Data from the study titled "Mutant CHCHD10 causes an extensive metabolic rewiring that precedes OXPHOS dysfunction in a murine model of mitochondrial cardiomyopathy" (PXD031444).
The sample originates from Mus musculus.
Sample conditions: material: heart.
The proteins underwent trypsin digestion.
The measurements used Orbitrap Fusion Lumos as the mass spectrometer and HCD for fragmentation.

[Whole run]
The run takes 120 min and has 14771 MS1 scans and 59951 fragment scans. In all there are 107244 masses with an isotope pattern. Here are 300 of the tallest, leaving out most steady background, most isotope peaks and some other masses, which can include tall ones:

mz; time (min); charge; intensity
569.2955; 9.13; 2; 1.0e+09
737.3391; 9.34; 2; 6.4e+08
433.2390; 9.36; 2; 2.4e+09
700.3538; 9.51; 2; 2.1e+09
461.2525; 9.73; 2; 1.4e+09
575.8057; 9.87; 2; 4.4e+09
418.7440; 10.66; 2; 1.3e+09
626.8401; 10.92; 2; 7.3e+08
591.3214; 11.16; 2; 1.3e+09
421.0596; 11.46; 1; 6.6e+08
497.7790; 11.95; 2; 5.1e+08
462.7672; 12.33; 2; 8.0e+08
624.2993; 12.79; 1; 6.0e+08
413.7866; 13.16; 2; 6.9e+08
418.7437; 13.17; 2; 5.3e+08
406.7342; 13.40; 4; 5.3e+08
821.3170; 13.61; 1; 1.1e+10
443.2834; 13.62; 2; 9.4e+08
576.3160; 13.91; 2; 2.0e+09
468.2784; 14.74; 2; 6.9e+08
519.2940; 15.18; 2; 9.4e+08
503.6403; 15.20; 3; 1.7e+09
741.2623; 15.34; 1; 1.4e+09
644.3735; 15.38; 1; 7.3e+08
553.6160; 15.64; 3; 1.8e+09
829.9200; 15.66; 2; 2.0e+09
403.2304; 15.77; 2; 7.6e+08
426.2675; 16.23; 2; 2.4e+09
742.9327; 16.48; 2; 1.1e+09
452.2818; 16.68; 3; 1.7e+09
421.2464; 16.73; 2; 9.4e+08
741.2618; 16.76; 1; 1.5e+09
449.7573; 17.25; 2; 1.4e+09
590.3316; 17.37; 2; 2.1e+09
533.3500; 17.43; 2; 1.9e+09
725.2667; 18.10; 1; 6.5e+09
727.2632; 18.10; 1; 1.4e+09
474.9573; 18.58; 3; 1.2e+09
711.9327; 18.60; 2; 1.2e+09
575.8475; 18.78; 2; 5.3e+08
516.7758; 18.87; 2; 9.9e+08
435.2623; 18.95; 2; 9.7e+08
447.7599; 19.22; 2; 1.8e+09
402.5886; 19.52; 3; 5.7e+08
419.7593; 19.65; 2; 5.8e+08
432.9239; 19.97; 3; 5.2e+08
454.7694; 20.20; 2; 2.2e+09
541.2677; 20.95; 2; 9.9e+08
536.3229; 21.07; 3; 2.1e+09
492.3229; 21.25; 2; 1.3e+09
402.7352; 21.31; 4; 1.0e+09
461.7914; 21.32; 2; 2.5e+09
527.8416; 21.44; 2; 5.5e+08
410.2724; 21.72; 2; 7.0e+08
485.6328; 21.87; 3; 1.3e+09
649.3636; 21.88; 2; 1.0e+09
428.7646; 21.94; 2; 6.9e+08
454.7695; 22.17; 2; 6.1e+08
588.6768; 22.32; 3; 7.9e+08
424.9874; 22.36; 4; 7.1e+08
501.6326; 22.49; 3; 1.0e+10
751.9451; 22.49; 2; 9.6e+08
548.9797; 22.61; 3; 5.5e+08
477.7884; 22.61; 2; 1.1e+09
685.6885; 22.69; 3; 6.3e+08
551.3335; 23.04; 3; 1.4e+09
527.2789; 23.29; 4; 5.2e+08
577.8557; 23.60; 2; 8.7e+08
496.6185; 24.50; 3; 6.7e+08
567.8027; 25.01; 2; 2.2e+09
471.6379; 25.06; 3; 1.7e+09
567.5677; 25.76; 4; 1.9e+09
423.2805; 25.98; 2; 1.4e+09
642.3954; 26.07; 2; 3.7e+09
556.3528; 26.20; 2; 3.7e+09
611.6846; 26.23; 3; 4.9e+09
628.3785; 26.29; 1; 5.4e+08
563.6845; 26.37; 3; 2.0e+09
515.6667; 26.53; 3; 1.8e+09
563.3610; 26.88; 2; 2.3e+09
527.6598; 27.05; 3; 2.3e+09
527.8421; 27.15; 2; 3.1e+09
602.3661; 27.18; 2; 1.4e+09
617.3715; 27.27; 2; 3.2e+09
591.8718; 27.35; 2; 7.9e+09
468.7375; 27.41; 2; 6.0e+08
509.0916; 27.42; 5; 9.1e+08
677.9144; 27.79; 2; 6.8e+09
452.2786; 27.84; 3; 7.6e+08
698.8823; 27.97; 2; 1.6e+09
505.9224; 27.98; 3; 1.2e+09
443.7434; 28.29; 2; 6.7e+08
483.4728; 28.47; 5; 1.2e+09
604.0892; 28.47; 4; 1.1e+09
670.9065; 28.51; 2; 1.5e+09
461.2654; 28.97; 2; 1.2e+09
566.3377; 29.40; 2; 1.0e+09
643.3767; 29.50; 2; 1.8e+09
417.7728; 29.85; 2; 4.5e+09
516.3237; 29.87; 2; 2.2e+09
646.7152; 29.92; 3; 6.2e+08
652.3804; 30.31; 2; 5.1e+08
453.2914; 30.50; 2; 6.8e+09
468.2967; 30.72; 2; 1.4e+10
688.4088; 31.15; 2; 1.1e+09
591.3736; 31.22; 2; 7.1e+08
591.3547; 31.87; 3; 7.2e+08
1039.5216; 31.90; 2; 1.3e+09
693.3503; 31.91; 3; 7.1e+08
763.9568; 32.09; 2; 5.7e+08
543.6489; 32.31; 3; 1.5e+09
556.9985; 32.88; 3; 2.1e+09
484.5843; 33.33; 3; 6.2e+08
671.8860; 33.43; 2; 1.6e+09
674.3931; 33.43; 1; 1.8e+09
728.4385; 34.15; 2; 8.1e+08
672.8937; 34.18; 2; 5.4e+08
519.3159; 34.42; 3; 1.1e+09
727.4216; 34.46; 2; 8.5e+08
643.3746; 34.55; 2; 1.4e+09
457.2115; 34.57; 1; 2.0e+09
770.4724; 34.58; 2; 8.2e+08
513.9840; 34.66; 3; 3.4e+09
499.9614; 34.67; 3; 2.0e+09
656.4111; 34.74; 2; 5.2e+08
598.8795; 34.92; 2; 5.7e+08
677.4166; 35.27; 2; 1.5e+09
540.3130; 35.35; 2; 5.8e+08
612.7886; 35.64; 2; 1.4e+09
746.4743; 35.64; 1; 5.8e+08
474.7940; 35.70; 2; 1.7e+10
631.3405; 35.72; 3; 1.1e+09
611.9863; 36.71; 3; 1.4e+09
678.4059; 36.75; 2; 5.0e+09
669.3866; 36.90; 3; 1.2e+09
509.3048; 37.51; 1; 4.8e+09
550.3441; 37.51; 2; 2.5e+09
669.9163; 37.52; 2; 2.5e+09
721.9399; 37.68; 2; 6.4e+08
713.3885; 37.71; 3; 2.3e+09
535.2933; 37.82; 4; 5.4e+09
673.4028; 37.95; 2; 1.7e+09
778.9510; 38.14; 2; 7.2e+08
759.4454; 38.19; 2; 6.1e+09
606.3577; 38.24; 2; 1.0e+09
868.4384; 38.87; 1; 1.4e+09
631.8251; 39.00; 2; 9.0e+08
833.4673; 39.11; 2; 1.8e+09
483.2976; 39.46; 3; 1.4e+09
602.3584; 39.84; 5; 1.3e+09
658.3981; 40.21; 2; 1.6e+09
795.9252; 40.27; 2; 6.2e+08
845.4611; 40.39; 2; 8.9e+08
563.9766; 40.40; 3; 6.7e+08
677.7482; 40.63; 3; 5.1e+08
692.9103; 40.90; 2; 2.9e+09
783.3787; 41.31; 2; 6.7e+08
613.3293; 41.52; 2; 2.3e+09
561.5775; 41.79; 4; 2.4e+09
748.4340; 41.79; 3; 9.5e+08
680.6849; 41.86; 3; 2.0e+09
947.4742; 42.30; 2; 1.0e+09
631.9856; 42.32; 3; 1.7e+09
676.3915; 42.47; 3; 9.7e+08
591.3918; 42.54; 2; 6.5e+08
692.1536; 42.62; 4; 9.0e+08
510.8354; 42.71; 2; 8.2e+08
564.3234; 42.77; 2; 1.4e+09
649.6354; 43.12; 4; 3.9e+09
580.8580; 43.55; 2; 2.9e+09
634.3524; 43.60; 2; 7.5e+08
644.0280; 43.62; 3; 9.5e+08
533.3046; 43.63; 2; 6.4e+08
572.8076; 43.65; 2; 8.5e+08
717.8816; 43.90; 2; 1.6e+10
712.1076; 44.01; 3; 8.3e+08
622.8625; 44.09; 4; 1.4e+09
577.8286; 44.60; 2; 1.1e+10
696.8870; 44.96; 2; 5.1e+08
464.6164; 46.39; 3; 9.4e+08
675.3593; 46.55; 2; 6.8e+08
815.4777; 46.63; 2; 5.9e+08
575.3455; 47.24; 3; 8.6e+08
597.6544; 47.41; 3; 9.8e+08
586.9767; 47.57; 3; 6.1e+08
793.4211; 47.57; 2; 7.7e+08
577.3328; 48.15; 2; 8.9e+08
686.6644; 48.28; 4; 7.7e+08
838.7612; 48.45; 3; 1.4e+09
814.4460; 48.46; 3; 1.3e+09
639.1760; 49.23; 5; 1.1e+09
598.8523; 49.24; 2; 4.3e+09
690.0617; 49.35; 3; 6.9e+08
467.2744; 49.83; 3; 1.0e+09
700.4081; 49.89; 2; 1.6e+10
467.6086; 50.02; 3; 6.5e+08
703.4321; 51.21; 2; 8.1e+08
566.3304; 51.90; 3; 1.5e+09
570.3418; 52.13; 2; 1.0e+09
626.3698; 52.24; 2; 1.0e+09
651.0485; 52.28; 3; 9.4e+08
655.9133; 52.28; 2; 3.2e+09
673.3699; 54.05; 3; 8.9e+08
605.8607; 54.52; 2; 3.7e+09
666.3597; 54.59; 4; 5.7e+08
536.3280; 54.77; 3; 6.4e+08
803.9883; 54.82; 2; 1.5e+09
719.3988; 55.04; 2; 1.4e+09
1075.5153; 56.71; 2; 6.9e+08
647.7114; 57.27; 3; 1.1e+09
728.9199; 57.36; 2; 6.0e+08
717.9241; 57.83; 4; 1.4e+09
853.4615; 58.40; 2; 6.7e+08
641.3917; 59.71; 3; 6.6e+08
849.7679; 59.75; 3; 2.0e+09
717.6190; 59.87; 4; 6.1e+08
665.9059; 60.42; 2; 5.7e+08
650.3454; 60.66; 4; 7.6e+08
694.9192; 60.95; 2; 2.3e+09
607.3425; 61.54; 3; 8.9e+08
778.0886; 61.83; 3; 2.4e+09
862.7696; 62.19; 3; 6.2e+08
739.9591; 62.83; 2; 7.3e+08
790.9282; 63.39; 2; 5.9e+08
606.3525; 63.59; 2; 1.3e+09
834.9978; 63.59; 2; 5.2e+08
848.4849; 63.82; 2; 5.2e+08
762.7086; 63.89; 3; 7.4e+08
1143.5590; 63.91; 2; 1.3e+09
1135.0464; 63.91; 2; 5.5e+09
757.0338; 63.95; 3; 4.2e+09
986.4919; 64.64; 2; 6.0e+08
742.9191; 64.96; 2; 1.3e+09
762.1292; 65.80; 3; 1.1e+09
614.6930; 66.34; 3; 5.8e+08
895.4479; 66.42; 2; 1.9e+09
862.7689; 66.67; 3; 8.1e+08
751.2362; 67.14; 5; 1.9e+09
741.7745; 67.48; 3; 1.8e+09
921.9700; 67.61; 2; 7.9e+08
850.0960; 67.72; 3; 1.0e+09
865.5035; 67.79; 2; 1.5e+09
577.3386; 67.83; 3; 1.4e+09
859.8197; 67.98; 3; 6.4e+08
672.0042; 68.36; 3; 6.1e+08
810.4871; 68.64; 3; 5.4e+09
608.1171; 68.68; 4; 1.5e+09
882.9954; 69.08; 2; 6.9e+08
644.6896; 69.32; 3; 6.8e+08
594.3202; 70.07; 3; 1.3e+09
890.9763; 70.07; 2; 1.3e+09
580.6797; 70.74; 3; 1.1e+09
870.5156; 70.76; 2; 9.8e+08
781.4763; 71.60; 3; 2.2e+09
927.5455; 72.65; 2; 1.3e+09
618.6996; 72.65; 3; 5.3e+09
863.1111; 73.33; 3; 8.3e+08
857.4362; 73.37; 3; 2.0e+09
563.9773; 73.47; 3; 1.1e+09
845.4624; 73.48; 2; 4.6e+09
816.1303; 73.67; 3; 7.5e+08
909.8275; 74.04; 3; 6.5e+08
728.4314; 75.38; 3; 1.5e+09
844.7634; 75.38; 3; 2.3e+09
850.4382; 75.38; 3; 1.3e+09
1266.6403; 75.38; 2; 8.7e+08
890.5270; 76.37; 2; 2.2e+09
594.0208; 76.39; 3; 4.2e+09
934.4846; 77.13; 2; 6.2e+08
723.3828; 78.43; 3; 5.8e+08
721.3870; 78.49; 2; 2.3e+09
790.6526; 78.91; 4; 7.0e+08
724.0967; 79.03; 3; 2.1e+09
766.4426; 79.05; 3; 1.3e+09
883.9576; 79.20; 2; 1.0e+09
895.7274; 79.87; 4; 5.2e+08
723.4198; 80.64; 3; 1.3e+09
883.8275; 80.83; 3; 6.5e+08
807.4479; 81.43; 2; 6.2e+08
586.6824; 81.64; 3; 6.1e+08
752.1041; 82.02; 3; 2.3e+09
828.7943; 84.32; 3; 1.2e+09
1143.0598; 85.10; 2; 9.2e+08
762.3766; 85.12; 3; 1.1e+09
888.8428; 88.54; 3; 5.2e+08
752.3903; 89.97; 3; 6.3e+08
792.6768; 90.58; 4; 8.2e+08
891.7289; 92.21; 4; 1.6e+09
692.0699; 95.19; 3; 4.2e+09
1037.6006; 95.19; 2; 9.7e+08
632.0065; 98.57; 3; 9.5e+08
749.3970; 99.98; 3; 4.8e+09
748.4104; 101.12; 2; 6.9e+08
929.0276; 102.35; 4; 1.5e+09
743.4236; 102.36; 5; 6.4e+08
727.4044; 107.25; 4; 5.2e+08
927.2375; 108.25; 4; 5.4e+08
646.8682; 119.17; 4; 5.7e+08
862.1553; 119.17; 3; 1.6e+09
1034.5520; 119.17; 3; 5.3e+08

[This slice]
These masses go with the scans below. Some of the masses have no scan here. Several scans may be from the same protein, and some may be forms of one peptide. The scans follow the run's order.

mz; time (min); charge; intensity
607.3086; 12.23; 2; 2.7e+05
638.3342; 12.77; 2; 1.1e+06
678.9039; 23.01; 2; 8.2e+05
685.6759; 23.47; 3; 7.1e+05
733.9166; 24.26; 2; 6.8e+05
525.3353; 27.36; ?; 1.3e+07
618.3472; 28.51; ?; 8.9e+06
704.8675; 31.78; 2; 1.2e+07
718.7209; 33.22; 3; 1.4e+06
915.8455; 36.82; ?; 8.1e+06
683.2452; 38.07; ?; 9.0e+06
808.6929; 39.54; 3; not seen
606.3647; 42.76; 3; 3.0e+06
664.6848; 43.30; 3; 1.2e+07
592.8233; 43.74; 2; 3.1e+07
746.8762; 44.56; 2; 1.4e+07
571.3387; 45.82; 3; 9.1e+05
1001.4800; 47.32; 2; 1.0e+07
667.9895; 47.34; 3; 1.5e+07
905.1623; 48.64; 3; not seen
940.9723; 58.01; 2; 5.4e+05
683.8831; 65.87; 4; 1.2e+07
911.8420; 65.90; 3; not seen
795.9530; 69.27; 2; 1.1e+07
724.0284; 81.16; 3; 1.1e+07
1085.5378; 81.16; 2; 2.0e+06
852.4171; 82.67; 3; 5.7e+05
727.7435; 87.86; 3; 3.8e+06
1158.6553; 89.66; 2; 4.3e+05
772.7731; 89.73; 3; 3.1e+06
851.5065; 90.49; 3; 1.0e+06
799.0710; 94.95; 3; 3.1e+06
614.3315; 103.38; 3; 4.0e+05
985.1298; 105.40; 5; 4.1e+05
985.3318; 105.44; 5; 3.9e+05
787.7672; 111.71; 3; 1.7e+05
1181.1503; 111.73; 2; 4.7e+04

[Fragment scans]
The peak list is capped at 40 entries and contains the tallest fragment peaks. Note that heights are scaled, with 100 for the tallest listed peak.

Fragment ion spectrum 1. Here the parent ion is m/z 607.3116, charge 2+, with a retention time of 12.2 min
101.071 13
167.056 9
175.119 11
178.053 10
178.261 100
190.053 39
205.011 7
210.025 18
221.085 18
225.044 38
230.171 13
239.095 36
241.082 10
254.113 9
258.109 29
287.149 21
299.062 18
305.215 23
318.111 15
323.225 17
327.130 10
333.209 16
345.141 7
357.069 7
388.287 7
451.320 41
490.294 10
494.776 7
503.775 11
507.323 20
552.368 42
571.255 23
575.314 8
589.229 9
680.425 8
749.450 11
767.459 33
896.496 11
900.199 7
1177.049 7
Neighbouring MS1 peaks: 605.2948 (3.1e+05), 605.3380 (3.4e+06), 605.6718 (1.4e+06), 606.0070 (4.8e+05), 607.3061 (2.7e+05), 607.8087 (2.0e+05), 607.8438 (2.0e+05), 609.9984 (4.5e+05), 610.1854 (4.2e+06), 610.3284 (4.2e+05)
Best candidate: (+42.01)-M(+15.99)QESQTK(+304.21), probable, 85%
Explained peaks: 101.071 immonium Q; 190.053 b1; 254.113 b2-CH4SO; 305.215 whole tag; 318.111 b2; 327.130 internal QES-H2O; 345.141 internal QES; 451.320 y1; 503.775 y6-H2O(2+); 552.368 y2; 680.425 y3; 749.450 y4-H2O; 767.459 y4; 896.496 y5

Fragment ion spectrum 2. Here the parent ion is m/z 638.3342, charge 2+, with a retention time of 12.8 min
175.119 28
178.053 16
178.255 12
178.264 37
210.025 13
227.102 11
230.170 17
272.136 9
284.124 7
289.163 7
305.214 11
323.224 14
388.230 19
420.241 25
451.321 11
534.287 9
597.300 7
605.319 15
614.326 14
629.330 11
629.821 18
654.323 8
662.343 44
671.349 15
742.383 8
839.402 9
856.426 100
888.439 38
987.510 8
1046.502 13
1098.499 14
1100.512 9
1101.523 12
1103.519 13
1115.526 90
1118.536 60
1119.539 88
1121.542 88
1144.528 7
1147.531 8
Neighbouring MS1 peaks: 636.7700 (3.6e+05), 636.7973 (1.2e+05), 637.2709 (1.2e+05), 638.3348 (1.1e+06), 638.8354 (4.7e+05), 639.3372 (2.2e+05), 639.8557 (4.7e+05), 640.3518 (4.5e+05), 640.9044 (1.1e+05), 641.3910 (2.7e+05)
Best candidate: (+304.21)-DNAGPEVNR, confident, 99%
Explained peaks: 175.119 y1; 227.102 internal PE; 272.136 y2-NH3; 284.124 internal GPE; 289.163 y2; 305.214 whole tag; 388.230 y3; 420.241 b1; 534.287 b2; 597.300 y5-NH3; 605.319 b3; 614.326 y5; 629.330 p-H2O(2+); 629.821 p-NH3(2+); 654.323 y6-NH3; 662.343 b4; 671.349 y6; 742.383 y7; 839.402 y8-NH3; 856.426 y8; 888.439 b6; 987.510 b7

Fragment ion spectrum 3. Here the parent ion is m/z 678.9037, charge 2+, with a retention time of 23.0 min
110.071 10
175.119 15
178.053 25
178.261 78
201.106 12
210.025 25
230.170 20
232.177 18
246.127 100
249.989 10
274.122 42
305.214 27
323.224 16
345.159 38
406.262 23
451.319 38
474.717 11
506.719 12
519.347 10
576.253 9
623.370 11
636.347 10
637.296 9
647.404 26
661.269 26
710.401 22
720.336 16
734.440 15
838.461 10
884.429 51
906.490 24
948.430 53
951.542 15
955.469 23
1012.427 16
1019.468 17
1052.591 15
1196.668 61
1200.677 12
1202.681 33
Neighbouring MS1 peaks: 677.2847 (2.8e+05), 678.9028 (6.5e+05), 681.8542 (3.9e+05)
Best candidate: (+304.21)-TLQSGDK(+304.21), confident, 99%
Explained peaks: 305.214 whole tag; 406.262 b1; 451.319 y1; 519.347 b2; 623.370 y3; 647.404 b3; 710.401 y4; 734.440 b4; 838.461 y5; 906.490 b6; 951.542 y6

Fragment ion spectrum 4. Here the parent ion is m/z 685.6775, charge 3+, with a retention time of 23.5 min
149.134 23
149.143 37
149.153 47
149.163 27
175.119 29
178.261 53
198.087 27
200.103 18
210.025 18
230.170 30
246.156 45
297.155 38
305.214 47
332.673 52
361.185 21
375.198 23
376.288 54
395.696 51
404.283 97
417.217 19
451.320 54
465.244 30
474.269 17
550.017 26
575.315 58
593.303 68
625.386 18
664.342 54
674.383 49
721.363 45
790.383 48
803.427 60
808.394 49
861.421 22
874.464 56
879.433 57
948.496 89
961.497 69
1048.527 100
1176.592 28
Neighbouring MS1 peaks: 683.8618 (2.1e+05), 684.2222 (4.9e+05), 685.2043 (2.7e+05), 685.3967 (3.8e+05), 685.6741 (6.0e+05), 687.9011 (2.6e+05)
Best candidate: (+304.21)-C(+57.02)QAGSAQSSAEVTVEAR, confident, 99%
Explained peaks: 175.119 y1; 200.103 internal QA; 246.156 y2; 305.214 whole tag; 375.198 y3; 465.244 b1; 474.269 y4; 575.315 y5; 593.303 b2; 664.342 b3; 674.383 y6; 721.363 b4; 790.383 b5-H2O; 803.427 y7; 808.394 b5; 861.421 b6-H2O; 874.464 y8; 879.433 b6; 961.497 y9; 1048.527 y10; 1176.592 y11

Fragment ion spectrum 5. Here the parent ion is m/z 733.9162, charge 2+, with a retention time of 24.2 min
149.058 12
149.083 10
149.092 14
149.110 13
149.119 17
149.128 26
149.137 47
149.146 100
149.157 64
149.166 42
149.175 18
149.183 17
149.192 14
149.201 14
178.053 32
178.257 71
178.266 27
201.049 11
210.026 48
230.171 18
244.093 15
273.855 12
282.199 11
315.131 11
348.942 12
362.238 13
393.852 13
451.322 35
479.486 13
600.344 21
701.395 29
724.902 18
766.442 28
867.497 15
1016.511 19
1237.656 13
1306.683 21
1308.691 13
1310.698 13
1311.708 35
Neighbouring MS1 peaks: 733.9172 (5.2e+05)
Best candidate: (+304.21)-GTHTWEK(+304.21), probable, 90%
Explained peaks: 362.238 b1; 451.322 y1; 600.344 b3; 701.395 b4; 766.442 y3; 867.497 y4; 1016.511 b6

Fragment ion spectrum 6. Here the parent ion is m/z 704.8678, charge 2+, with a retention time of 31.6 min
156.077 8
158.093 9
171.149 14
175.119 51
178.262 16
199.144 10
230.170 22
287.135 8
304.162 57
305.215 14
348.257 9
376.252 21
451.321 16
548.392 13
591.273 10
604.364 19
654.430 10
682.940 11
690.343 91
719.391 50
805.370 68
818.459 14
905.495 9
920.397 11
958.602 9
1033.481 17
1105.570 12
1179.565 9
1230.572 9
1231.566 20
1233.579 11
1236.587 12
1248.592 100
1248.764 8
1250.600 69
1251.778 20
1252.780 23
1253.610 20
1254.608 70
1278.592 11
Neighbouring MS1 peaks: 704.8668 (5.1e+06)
Best candidate: (+304.21)-ALDDVSAEER, confident, 99%
Explained peaks: 158.093 y1-NH3; 175.119 y1; 287.135 y2-NH3; 304.162 y2; 305.215 whole tag; 348.257 a1; 376.252 b1; 591.273 y5; 604.364 b3; 690.343 y6; 719.391 b4; 805.370 y7; 818.459 b5; 905.495 b6; 920.397 y8; 1033.481 y9; 1105.570 b8

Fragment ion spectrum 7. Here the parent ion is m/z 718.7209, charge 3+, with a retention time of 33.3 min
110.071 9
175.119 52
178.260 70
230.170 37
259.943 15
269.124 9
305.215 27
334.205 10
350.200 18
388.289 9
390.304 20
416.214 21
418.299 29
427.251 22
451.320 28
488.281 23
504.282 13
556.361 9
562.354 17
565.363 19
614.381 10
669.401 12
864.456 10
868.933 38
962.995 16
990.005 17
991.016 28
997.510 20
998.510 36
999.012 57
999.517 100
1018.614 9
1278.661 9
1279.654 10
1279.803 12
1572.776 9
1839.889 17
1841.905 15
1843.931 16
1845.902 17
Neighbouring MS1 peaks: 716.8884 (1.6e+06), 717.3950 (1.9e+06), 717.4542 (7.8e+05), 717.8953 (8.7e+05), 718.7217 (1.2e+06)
Best candidate: no confident match

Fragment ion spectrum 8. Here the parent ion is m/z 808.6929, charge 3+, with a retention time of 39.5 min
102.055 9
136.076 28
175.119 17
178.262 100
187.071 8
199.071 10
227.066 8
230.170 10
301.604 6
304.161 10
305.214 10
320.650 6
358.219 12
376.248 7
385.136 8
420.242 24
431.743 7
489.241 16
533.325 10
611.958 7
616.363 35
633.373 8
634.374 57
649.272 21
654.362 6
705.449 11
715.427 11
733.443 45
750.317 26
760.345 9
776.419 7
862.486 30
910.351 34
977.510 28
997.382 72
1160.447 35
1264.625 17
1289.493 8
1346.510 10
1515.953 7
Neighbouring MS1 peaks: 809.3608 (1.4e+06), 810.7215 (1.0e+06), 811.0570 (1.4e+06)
Best candidate: (+304.21)-DLTVEDTGEYSC(+57.02)TC(+57.02)GQER, confident, 99%
Explained peaks: 102.055 immonium E; 136.076 immonium Y; 175.119 y1; 187.071 internal GE; 304.161 y2; 305.214 whole tag; 420.242 b1; 489.241 y4; 533.325 b2; 616.363 b3-H2O; 634.374 b3; 649.272 y5; 705.449 a4; 715.427 b4-H2O; 733.443 b4; 750.317 y6; 862.486 b5; 910.351 y7; 977.510 b6; 997.382 y8; 1160.447 y9; 1264.625 b9; 1289.493 y10; 1346.510 y11

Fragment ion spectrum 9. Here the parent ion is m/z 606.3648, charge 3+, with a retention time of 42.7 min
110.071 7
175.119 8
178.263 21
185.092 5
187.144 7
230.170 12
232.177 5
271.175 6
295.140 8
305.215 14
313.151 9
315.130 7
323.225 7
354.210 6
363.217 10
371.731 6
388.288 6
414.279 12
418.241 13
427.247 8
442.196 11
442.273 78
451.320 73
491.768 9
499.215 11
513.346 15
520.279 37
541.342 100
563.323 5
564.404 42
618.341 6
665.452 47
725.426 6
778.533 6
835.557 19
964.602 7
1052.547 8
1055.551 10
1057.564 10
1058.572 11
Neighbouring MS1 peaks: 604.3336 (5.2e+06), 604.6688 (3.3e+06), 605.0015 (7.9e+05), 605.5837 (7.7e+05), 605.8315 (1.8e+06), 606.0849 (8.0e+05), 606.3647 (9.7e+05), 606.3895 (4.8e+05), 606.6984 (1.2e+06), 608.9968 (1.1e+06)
Best candidate: (+304.21)-HVPSQEGLTLK(+304.21), confident, 99%
Explained peaks: 110.071 immonium H; 185.092 internal PS; 271.175 b2(2+); 295.140 internal PSQ-H2O; 305.215 whole tag; 313.151 internal PSQ; 315.130 internal QEG; 354.210 b4-H2O(2+); 363.217 b4(2+); 414.279 a1; 418.241 b5-H2O(2+); 427.247 b5(2+); 442.196 internal PSQE; 442.273 b1; 451.320 y1; 491.768 b6(2+); 499.215 internal PSQEG; 513.346 a2; 520.279 b7(2+); 541.342 b2; 564.404 y2; 618.341 b9-H2O(2+); 665.452 y3; 725.426 b4; 778.533 y4; 835.557 y5; 964.602 y6

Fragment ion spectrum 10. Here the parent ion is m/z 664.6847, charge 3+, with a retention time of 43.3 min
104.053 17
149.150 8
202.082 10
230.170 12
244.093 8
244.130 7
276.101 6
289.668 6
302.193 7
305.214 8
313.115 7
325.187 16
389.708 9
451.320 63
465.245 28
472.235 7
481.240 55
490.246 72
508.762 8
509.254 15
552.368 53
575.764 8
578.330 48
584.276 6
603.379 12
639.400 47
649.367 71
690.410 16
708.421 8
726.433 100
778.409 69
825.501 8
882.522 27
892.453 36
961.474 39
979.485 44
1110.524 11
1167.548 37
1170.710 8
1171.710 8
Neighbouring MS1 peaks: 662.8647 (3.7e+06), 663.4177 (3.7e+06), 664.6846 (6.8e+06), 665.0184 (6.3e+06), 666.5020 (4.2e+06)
Best candidate: (+304.21)-C(+57.02)LAENSMGVSSTK(+304.21), confident, 99%
Explained peaks: 104.053 immonium M; 202.082 internal NS; 244.093 internal EN; 244.130 internal GVS; 276.101 internal SMG; 305.214 whole tag; 451.320 y1; 465.245 b1; 552.368 y2; 578.330 b2; 639.400 y3; 649.367 b3; 708.421 y4-H2O; 726.433 y4; 778.409 b4; 825.501 y5; 882.522 y6; 892.453 b5; 961.474 b6-H2O; 979.485 b6; 1110.524 b7; 1167.548 b8

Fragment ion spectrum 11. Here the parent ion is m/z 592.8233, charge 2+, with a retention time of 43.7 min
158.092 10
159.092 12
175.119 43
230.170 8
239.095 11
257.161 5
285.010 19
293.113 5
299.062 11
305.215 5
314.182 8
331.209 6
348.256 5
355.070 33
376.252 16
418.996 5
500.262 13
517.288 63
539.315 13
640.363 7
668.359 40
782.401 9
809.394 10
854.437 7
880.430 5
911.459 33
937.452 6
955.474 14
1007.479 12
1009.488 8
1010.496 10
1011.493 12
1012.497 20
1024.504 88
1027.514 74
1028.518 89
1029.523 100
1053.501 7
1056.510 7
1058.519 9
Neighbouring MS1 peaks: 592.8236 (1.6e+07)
Best candidate: (+304.21)-AYEWGVR, confident, 99%
Explained peaks: 158.092 y1-NH3; 159.092 immonium W; 175.119 y1; 257.161 y2-NH3; 305.215 whole tag; 314.182 y3-NH3; 331.209 y3; 348.256 a1; 376.252 b1; 500.262 y4-NH3; 517.288 y4; 539.315 b2; 640.363 a3; 668.359 b3; 809.394 y6; 854.437 b4; 911.459 b5

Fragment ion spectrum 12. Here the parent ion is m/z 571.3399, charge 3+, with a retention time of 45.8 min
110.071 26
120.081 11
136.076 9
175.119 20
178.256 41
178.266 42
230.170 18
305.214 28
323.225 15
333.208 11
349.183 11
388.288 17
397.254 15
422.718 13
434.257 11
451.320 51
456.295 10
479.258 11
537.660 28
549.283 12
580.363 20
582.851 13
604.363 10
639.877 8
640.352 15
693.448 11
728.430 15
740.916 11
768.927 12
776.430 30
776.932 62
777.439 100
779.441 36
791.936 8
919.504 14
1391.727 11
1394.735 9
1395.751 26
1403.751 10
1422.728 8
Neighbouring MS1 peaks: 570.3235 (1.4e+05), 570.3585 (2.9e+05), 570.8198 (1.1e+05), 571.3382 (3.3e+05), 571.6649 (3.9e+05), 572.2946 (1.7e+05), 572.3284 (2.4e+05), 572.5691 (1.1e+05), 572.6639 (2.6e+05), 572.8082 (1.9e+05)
Best candidate: (+304.21)-EAVSVEWRK(+304.21), probable, 90%
Explained peaks: 305.214 whole tag; 397.254 y3(2+); 434.257 b1; 451.320 y1; 604.363 b3; 639.877 y8(2+); 919.504 b6

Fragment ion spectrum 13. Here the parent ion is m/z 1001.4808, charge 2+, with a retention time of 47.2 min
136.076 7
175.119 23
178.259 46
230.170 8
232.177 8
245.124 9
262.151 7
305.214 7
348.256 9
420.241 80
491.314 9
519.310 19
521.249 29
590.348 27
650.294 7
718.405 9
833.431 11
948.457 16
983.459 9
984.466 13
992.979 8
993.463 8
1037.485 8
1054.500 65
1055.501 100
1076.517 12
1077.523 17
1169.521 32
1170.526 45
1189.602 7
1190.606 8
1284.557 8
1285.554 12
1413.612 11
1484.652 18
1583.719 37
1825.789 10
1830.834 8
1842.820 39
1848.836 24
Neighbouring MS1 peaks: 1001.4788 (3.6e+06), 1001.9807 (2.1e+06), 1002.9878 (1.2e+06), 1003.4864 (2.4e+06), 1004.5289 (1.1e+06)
Best candidate: (+304.21)-DVAQDDAGLYEC(+57.02)VSR, confident, 99%
Explained peaks: 136.076 immonium Y; 175.119 y1; 245.124 y2-NH3; 262.151 y2; 305.214 whole tag; 420.241 b1; 491.314 a2; 519.310 b2; 521.249 y4; 590.348 b3; 650.294 y5; 718.405 b4; 833.431 b5; 948.457 b6; 983.459 y8; 1054.500 y9; 1076.517 b8; 1169.521 y10; 1170.526 y10 iso1; 1189.602 b9; 1190.606 b9 iso1; 1284.557 y11; 1285.554 y11 iso1

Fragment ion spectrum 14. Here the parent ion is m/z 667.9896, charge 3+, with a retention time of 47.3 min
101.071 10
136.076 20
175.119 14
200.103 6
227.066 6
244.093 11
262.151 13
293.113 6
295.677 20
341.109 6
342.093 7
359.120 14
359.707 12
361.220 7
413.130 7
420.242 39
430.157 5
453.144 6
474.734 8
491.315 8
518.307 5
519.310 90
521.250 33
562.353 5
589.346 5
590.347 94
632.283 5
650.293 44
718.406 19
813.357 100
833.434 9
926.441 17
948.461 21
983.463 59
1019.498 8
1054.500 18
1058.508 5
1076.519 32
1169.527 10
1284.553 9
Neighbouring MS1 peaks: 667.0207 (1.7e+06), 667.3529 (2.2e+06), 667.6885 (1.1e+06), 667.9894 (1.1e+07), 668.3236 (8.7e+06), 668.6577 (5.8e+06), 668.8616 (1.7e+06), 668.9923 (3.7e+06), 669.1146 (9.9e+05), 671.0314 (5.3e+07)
The same neutral mass as scan 13, at another charge and at about the same time. Shared peaks include scan 13's y1, y2, y4, y5, y8, y9, y10 and y11.
Best candidate: (+304.21)-DVAQDDAGLYEC(+57.02)VSR, confident, 99%
Explained peaks: 101.071 immonium Q; 136.076 immonium Y; 175.119 y1; 200.103 internal AQ; 244.093 internal QD; 262.151 y2; 293.113 internal YE; 359.120 internal QDD; 361.220 y3; 420.242 b1; 430.157 internal AQDD; 453.144 internal YEC(+57.02); 491.315 a2; 519.310 b2; 521.250 y4; 562.353 a3; 590.347 b3; 632.283 y5-H2O; 650.293 y5; 718.406 b4; 813.357 y6; 833.434 b5; 926.441 y7; 948.461 b6; 983.463 y8; 1019.498 b7; 1054.500 y9; 1058.508 b8-H2O; 1076.519 b8; 1169.527 y10; 1284.553 y11

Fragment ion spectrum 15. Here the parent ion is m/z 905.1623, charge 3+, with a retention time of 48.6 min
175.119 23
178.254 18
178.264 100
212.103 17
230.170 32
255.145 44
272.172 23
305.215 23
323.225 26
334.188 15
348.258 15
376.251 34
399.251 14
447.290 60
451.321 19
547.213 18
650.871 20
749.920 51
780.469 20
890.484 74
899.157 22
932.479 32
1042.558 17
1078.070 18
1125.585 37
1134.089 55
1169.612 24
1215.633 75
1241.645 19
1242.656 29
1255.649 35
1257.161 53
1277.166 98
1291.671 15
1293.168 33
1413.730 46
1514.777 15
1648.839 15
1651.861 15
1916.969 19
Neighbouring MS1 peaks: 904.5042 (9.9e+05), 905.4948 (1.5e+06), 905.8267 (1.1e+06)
Best candidate: (+304.21)-AAPPRPGTFTPTPSVSSQALSSPR, probable, 90%
Explained peaks: 175.119 y1; 255.145 y2-NH3; 272.172 y2; 305.215 whole tag; 348.258 a1; 376.251 b1; 399.251 b5(2+); 447.290 b2; 650.871 b10(2+); 749.920 b12(2+); 780.469 b5-NH3; 899.157 p-H2O(3+); 932.479 y9; 1042.558 b18(2+); 1078.070 b19(2+); 1125.585 y22-NH3(2+); 1134.089 y22(2+); 1169.612 y23(2+); 1215.633 y12; 1413.730 y14; 1514.777 y15; 1916.969 y19

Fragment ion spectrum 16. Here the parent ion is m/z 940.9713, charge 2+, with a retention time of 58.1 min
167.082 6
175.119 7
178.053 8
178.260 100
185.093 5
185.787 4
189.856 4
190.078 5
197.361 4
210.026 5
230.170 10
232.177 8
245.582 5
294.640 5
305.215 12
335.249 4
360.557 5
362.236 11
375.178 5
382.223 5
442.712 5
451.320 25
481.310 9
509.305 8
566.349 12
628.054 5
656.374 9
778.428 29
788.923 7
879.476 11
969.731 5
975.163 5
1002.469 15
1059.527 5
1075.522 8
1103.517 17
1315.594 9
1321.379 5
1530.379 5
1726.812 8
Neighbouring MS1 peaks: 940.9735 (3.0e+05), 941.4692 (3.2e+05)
Best candidate: (+304.21)-GFFGC(+57.02)ETPDDK(+304.21), confident, 99%
Explained peaks: 305.215 whole tag; 362.236 b1; 451.320 y1; 481.310 a2; 509.305 b2; 566.349 y2; 656.374 b3; 778.428 y4; 879.476 y5; 1002.469 b6; 1075.522 a7; 1103.517 b7; 1315.594 b9

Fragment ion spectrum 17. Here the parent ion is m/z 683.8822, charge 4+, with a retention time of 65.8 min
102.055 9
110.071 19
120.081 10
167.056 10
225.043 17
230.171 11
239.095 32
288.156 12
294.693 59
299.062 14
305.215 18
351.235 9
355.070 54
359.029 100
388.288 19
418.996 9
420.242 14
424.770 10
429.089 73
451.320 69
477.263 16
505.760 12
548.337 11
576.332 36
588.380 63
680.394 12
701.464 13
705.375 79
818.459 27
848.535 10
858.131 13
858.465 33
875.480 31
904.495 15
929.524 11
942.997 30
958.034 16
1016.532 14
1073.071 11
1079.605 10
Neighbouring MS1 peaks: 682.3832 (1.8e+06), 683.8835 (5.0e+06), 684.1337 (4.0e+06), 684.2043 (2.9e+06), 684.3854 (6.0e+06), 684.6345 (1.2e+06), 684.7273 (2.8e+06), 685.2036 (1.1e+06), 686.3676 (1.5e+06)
Best candidate: (+304.21)-DGVELGPSDK(+304.21)YDFLHK(+304.21), confident, 99%
Explained peaks: 102.055 immonium E; 110.071 immonium H; 120.081 immonium F; 294.693 y2(2+); 305.215 whole tag; 351.235 y3(2+); 420.242 b1; 424.770 y4(2+); 451.320 y1; 477.263 b2; 548.337 a3; 576.332 b3; 588.380 y2; 701.464 y3; 705.375 b4; 818.459 b5; 848.535 y4; 858.465 internal K(+304.21)YDF; 875.480 b6; 929.524 y10(2+); 942.997 b12(2+); 958.034 y11(2+); 1016.532 b13(2+); 1073.071 b14(2+)

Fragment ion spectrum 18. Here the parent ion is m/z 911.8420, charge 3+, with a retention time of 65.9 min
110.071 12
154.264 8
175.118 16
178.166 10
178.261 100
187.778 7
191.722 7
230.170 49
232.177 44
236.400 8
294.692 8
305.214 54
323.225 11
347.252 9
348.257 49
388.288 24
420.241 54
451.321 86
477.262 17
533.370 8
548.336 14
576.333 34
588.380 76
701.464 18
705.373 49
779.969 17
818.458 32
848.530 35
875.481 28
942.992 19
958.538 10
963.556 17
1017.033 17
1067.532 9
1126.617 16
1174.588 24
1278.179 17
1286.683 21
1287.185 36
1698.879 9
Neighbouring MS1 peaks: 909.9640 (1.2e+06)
Best candidate: (+304.21)-DGVELGPSDK(+304.21)YDFLHK(+304.21) isolated at M+1, confident, 99%
Explained peaks: 110.071 immonium H; 294.692 y2(2+); 305.214 whole tag; 420.241 b1; 451.321 y1; 477.262 b2; 548.336 a3; 576.333 b3; 588.380 y2; 701.464 y3; 705.373 b4; 779.969 y7(2+); 818.458 b5; 848.530 y4; 875.481 b6; 942.992 b12(2+); 963.556 y5; 1126.617 y6; 1174.588 b9

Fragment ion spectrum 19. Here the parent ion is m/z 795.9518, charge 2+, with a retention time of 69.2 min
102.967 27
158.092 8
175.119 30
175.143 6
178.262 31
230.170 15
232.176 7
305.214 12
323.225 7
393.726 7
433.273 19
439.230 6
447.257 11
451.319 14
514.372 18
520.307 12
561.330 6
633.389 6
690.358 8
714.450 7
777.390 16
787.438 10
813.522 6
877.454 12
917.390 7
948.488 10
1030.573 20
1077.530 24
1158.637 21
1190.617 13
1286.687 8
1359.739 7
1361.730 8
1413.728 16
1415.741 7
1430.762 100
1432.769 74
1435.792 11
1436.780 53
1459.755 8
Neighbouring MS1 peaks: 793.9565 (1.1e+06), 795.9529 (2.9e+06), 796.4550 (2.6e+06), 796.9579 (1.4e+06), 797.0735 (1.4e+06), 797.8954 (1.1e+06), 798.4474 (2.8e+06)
Best candidate: (+304.21)-QQGC(+57.02)VAELLLR, confident, 99%
Explained peaks: 158.092 y1-NH3; 175.119 y1; 305.214 whole tag; 433.273 b1; 514.372 y4; 561.330 b2; 714.450 y6; 787.438 p-NH3(2+); 813.522 y7; 877.454 b5; 948.488 b6; 1030.573 y9; 1077.530 b7; 1158.637 y10; 1190.617 b8; 1286.687 b9-NH3

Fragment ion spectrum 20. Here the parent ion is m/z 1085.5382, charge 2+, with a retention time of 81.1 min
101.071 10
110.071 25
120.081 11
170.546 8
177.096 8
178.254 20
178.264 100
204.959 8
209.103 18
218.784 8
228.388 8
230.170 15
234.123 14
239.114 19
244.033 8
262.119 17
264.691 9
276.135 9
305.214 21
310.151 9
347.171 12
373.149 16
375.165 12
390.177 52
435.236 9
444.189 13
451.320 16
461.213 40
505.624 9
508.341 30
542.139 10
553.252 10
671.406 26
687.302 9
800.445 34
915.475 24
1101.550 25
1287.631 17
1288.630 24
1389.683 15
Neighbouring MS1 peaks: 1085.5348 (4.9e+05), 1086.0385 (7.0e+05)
Best candidate: NFQALAHTWWDEYGK(+304.21), confident, 99%
Explained peaks: 101.071 immonium Q; 110.071 immonium H; 120.081 immonium F; 209.103 internal AH; 234.123 a2; 239.114 internal HT; 262.119 b2; 276.135 internal FQ; 305.214 whole tag; 310.151 internal AHT; 347.171 internal FQA; 373.149 b3-NH3; 390.177 b3; 444.189 b4-NH3; 451.320 y1; 461.213 b4; 508.341 y2; 671.406 y3; 800.445 y4; 915.475 y5; 1101.550 y6; 1287.631 y7; 1288.630 y7 iso1

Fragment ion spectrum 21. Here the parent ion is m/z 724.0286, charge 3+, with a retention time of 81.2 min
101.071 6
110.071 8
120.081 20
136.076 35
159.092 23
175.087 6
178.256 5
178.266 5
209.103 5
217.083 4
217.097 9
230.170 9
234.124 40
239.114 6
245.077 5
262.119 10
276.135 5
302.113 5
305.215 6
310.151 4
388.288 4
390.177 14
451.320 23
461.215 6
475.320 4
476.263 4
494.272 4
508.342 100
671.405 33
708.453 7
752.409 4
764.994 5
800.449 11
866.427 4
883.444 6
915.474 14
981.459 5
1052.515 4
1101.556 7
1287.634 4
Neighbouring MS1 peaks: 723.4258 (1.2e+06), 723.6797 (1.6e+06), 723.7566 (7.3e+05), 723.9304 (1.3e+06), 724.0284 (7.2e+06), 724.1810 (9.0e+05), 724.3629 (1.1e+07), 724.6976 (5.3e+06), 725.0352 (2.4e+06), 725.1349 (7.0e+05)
Same neutral mass as scan 20, at another charge and at about the same time. Recurring here: scan 20's b4, y1, y2, y3, y4, y5, y6 and y7.
Best candidate: NFQALAHTWWDEYGK(+304.21), confident, 99%
Explained peaks: 101.071 immonium Q; 110.071 immonium H; 120.081 immonium F; 136.076 immonium Y; 159.092 immonium W; 209.103 internal AH; 217.083 internal DE-CO; 234.124 a2; 239.114 internal HT; 245.077 internal DE; 262.119 b2; 276.135 internal FQ; 302.113 internal WD; 305.215 whole tag; 310.151 internal AHT; 390.177 b3; 451.320 y1; 461.215 b4; 508.342 y2; 671.405 y3; 800.449 y4; 883.444 b8; 915.474 y5; 1101.556 y6; 1287.634 y7

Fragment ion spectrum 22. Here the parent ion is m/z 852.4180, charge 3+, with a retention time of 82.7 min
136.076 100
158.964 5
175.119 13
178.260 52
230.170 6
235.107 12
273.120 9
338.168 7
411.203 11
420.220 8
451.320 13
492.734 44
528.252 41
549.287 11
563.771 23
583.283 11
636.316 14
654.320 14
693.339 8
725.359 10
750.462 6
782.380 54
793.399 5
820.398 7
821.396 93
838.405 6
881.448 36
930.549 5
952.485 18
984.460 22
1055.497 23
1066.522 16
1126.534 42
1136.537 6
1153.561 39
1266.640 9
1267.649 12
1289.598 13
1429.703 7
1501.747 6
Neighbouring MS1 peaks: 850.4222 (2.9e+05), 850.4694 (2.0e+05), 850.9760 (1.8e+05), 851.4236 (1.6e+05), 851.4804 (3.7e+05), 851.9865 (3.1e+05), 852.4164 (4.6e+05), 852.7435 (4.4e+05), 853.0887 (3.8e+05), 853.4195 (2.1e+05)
Best candidate: (+304.21)-EDSGQYAAYISNAVGAAYSSAR, confident, 99%
Explained peaks: 136.076 immonium Y; 175.119 y1; 235.107 internal YA; 273.120 internal SGQ; 420.220 y4; 549.287 b2; 583.283 y5; 636.316 b3; 654.320 y6; 693.339 b4; 725.359 y7; 782.380 y8; 793.399 a5; 821.396 b5; 881.448 y9; 952.485 y10; 984.460 b6; 1055.497 b7; 1066.522 y11; 1126.534 b8; 1136.537 y12-NH3; 1153.561 y12; 1266.640 y13; 1267.649 y13 iso1; 1289.598 b9; 1429.703 y14

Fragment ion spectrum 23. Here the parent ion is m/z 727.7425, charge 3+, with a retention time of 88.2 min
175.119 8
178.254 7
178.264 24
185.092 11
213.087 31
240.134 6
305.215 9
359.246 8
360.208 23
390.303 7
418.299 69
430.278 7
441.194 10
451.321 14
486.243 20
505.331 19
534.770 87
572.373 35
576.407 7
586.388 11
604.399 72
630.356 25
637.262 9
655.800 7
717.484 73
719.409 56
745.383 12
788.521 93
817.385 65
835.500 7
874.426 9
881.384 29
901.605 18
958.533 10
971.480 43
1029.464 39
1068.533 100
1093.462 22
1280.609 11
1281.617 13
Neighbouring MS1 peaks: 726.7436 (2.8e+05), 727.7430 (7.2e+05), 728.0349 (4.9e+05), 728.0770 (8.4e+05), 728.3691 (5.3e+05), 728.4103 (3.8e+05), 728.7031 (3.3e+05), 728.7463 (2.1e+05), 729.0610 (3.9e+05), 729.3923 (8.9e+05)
Best candidate: (+304.21)-LSVLALPDPPEDAEVVGR, confident, 99%
Explained peaks: 175.119 y1; 185.092 internal PD-CO; 213.087 internal PD; 305.215 whole tag; 390.303 a1; 418.299 b1; 430.278 y4; 486.243 y9(2+); 505.331 b2; 534.770 y10(2+); 576.407 a3; 586.388 b3-H2O; 604.399 b3; 630.356 y6; 717.484 b4; 745.383 y7; 788.521 b5; 874.426 y8; 901.605 b6; 971.480 y9; 1068.533 y10; 1280.609 y12; 1281.617 y12 iso1

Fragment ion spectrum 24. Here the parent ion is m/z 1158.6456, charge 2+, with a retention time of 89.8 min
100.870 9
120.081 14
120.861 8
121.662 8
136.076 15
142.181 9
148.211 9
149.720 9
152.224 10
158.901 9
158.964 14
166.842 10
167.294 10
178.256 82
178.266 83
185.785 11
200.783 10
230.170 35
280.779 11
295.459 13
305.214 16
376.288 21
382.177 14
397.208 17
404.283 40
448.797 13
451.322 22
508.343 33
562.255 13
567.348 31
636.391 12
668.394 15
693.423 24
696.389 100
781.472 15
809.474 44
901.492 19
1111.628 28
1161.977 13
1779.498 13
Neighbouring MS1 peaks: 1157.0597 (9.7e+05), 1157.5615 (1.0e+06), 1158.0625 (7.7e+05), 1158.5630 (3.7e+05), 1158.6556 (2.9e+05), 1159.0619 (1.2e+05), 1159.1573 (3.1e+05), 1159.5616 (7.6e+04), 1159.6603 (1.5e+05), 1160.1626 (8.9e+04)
Best candidate: (+304.21)-VYEIPGLEPITYEGK(+304.21), probable, 90%
Explained peaks: 136.076 immonium Y; 305.214 whole tag; 376.288 a1; 397.208 internal EIPG; 404.283 b1; 451.322 y1; 508.343 y2; 567.348 b2; 668.394 a3; 696.389 b3; 809.474 b4; 901.492 y5; 1111.628 y7

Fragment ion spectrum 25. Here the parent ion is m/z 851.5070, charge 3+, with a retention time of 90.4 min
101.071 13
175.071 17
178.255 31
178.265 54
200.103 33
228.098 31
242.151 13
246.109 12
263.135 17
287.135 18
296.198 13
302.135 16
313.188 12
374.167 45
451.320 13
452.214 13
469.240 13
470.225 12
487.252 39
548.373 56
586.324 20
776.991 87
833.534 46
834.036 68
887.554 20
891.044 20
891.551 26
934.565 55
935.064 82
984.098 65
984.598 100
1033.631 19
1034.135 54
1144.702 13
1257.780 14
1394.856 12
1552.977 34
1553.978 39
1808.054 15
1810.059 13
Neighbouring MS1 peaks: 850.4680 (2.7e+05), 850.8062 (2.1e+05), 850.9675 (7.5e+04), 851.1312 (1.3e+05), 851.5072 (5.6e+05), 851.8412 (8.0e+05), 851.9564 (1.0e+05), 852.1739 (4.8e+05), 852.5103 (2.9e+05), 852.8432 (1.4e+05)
Best candidate: SSAQLVVSDIPVVLTRPLEPK(+304.21), confident, 99%
Explained peaks: 101.071 immonium Q; 175.071 b2; 200.103 internal AQ; 228.098 b3-H2O; 242.151 internal QL; 246.109 b3; 287.135 internal SAQ; 296.198 internal PVV; 302.135 internal VSD; 313.188 internal AQL; 374.167 b4; 451.320 y1; 469.240 b5-H2O; 470.225 b5-NH3; 487.252 b5; 548.373 y2; 586.324 b6; 776.991 y11(2+); 833.534 y12(2+); 834.036 y12(2+) iso1; 887.554 y5; 891.044 y13(2+); 891.551 y13(2+) iso1; 934.565 y14(2+); 935.064 y14(2+) iso1; 984.098 y15(2+); 984.598 y15(2+) iso1; 1033.631 y16(2+); 1144.702 y7; 1257.780 y8; 1552.977 y11; 1553.978 y11 iso1

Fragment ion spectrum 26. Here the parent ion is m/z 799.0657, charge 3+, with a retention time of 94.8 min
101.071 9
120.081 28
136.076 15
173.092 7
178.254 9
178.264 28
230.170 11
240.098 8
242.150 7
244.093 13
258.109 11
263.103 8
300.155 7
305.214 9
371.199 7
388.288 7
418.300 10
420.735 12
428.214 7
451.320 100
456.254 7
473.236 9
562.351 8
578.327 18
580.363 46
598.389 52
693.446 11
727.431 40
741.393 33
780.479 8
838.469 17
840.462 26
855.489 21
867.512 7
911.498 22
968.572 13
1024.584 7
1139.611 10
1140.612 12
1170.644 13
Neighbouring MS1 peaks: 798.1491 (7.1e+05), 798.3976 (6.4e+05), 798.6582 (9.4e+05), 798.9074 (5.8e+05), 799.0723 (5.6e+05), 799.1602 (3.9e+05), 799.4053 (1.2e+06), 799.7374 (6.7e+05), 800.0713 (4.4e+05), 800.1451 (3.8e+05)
Best candidate: ATSNVFAMFDQSQIQEFK(+304.21), probable, 90%
Explained peaks: 101.071 immonium Q; 120.081 immonium F; 173.092 b2; 240.098 internal QE-H2O; 242.150 internal QI; 244.093 internal DQ; 258.109 internal QE; 263.103 internal FD; 305.214 whole tag; 451.320 y1; 473.236 b5; 598.389 y2; 727.431 y3; 838.469 y4-NH3; 855.489 y4; 968.572 y5

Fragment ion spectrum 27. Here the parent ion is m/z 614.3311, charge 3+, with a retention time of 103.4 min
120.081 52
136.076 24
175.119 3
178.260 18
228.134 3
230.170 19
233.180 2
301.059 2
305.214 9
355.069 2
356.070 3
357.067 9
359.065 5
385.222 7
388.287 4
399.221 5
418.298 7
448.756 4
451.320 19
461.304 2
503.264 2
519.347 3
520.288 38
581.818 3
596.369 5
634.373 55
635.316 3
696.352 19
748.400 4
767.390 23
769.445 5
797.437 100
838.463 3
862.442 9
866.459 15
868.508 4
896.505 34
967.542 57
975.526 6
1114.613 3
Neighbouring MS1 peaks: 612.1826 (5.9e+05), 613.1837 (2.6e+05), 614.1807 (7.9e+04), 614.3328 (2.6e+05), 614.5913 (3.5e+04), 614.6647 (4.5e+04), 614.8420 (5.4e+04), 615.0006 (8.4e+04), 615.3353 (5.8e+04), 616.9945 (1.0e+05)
Best candidate: (+304.21)-FEDAVINLDPFTR, confident, 99%
Explained peaks: 120.081 immonium F; 175.119 y1; 305.214 whole tag; 399.221 internal DAVI; 503.264 y4-NH3; 520.288 y4; 635.316 y5; 696.352 b3; 748.400 y6; 767.390 b4; 838.463 a5; 862.442 y7; 866.459 b5; 975.526 y8

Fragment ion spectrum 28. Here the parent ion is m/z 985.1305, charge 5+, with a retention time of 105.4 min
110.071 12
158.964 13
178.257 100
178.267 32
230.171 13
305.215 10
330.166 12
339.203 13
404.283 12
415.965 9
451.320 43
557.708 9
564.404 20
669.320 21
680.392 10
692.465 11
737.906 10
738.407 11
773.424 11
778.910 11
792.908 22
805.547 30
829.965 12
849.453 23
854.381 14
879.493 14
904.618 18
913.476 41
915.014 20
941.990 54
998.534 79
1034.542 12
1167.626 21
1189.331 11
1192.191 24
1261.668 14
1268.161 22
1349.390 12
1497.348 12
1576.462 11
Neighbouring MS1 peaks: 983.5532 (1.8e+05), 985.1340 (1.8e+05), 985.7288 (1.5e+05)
Best candidate: (+304.21)-VSQAGATDVQWHLQGLPLQSNEVTEVAVLADGC(+57.02)THVLQLK(+304.21) isolated at M+1, probable, 95%
Explained peaks: 110.071 immonium H; 305.215 whole tag; 330.166 internal EVT; 339.203 internal PLQ; 404.283 b1; 451.320 y1; 564.404 y2; 669.320 internal PLQSNE; 680.392 y9(2+); 692.465 y3; 737.906 y10(2+); 738.407 y10(2+) iso1; 773.424 y11(2+); 792.908 b12(2+); 805.547 y4; 829.965 y12(2+); 849.453 b13(2+); 879.493 y13(2+); 904.618 y5; 913.476 b14(2+); 915.014 y14(2+); 941.990 b15(2+); 998.534 b16(2+); 1034.542 b8; 1167.626 b19(2+); 1261.668 b10; 1268.161 b21(2+)

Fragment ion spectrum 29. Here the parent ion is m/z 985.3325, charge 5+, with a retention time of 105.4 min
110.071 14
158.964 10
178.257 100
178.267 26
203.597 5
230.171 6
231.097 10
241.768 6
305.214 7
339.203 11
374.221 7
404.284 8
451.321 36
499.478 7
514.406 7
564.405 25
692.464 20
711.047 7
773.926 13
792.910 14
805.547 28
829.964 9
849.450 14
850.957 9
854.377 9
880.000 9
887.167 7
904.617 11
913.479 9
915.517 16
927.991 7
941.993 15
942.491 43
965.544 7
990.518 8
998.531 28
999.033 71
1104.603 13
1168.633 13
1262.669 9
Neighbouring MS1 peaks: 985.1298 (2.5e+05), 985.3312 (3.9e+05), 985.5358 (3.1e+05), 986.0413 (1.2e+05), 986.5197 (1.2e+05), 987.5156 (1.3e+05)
Best candidate: (+304.21)-VSQAGATDVQWHLQGLPLQSNEVTEVAVLADGC(+57.02)THVLQLK(+304.21) isolated at M+2, probable, 85%
Explained peaks: 110.071 immonium H; 305.214 whole tag; 339.203 internal PLQ; 404.284 b1; 451.321 y1; 564.405 y2; 692.464 y3; 792.910 b12(2+); 805.547 y4; 829.964 y12(2+); 849.450 b13(2+); 904.617 y5; 913.479 b14(2+); 941.993 b15(2+); 942.491 b15(2+) iso1; 998.531 b16(2+); 999.033 b16(2+) iso1

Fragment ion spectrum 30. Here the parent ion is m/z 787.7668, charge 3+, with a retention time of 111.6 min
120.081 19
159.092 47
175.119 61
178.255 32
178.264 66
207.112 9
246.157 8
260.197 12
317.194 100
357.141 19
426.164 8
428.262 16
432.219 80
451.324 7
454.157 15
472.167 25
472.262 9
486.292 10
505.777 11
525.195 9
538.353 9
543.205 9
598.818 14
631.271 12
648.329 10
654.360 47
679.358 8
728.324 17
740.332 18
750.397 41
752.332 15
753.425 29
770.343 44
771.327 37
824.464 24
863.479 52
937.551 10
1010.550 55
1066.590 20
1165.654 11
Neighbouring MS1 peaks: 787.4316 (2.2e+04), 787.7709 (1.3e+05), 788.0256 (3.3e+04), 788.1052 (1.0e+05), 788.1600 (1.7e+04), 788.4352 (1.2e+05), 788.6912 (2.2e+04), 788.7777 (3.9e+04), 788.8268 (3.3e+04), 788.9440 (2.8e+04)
Best candidate: (+304.21)-TGDTAIFWVELAVPEGPVR, confident, 99%
Explained peaks: 120.081 immonium F; 159.092 immonium W; 175.119 y1; 428.262 y4; 654.360 y6; 679.358 b4; 750.397 b5; 753.425 y7; 824.464 y8; 863.479 b6; 937.551 y9; 1010.550 b7; 1066.590 y10; 1165.654 y11

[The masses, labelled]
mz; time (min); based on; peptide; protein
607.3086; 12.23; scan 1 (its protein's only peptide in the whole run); (+42.01)-M(+15.99)QESQTK(+304.21); Arfgef2 (rests on one peptide)
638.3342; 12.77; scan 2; (+304.21)-DNAGPEVNR; Vps13d
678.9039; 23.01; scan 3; (+304.21)-TLQSGDK(+304.21); Obscn
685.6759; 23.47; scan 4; (+304.21)-C(+57.02)QAGSAQSSAEVTVEAR; Obscn
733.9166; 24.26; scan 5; (+304.21)-GTHTWEK(+304.21); Coq3
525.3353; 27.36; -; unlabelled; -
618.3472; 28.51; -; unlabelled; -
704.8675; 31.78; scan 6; (+304.21)-ALDDVSAEER; Obscn
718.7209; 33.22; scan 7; unlabelled; -
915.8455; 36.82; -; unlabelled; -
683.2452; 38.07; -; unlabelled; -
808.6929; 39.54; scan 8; (+304.21)-DLTVEDTGEYSC(+57.02)TC(+57.02)GQER; Obscn
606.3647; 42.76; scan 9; (+304.21)-HVPSQEGLTLK(+304.21); Obscn
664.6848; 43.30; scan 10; (+304.21)-C(+57.02)LAENSMGVSSTK(+304.21); Obscn
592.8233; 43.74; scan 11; (+304.21)-AYEWGVR; Mrpl37
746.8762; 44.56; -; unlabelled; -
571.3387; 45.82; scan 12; (+304.21)-EAVSVEWRK(+304.21); Obscn
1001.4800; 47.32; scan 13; (+304.21)-DVAQDDAGLYEC(+57.02)VSR; Obscn
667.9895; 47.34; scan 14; (+304.21)-DVAQDDAGLYEC(+57.02)VSR; Obscn
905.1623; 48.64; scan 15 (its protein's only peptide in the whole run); (+304.21)-AAPPRPGTFTPTPSVSSQALSSPR; Esam (rests on one peptide)
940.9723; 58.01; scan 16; (+304.21)-GFFGC(+57.02)ETPDDK(+304.21); Obscn
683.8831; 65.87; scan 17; (+304.21)-DGVELGPSDK(+304.21)YDFLHK(+304.21); Obscn
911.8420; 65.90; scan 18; (+304.21)-DGVELGPSDK(+304.21)YDFLHK(+304.21) isolated at M+1; Obscn
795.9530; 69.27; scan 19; (+304.21)-QQGC(+57.02)VAELLLR; Obscn
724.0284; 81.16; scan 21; NFQALAHTWWDEYGK(+304.21); Coq3
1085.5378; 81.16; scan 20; NFQALAHTWWDEYGK(+304.21); Coq3
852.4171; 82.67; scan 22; (+304.21)-EDSGQYAAYISNAVGAAYSSAR; Obscn
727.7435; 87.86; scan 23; (+304.21)-LSVLALPDPPEDAEVVGR; Obscn
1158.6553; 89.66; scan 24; (+304.21)-VYEIPGLEPITYEGK(+304.21); Mrpl37
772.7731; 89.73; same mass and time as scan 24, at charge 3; (+304.21)-VYEIPGLEPITYEGK(+304.21); Mrpl37
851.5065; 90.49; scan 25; SSAQLVVSDIPVVLTRPLEPK(+304.21); Obscn
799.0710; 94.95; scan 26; ATSNVFAMFDQSQIQEFK(+304.21); Myl9 (or a close relative)
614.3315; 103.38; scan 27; (+304.21)-FEDAVINLDPFTR; Vps13d
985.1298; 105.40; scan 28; (+304.21)-VSQAGATDVQWHLQGLPLQSNEVTEVAVLADGC(+57.02)THVLQLK(+304.21) isolated at M+1; Obscn
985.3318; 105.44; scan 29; (+304.21)-VSQAGATDVQWHLQGLPLQSNEVTEVAVLADGC(+57.02)THVLQLK(+304.21) isolated at M+2; Obscn
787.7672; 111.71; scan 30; (+304.21)-TGDTAIFWVELAVPEGPVR; Obscn
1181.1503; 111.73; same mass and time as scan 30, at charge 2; (+304.21)-TGDTAIFWVELAVPEGPVR; Obscn

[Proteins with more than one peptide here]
- Scans 2 and 27: 2 peptides of Vacuolar protein sorting 13D (Vps13d, B1ART2). These scans cover residues 1444-1452 and 4025-4037 of its 4390 residues.
- Scans 3, 4, 6, 8, 9, 10, 12, 13, 14, 16, 17, 18, 19, 22, 23, 25, 28, 29 and 30: 16 peptides of Obscurin (Obscn, A2AAJ9). These scans cover residues 432-450, 765-779, 2488-2498, 2890-2910, 2972-2988, 3084-3093, 3114-3129, 3393-3403, 3919-3925, 4806-4823, 4884-4894, 4950-4958, 5127-5166, 5463-5480, 6150-6162 and 6275-6296 of its 8886 residues.
- Scans 5, 20 and 21: 2 peptides of Ubiquinone biosynthesis O-methyltransferase, mitochondrial (Coq3, Q8BMS4). These scans cover residues 100-114 and 278-284 of its 370 residues.
- Scans 11 and 24: 2 peptides of Large ribosomal subunit protein mL37 (Mrpl37, Q921S7). These scans cover residues 30-36 and 49-63 of its 423 residues.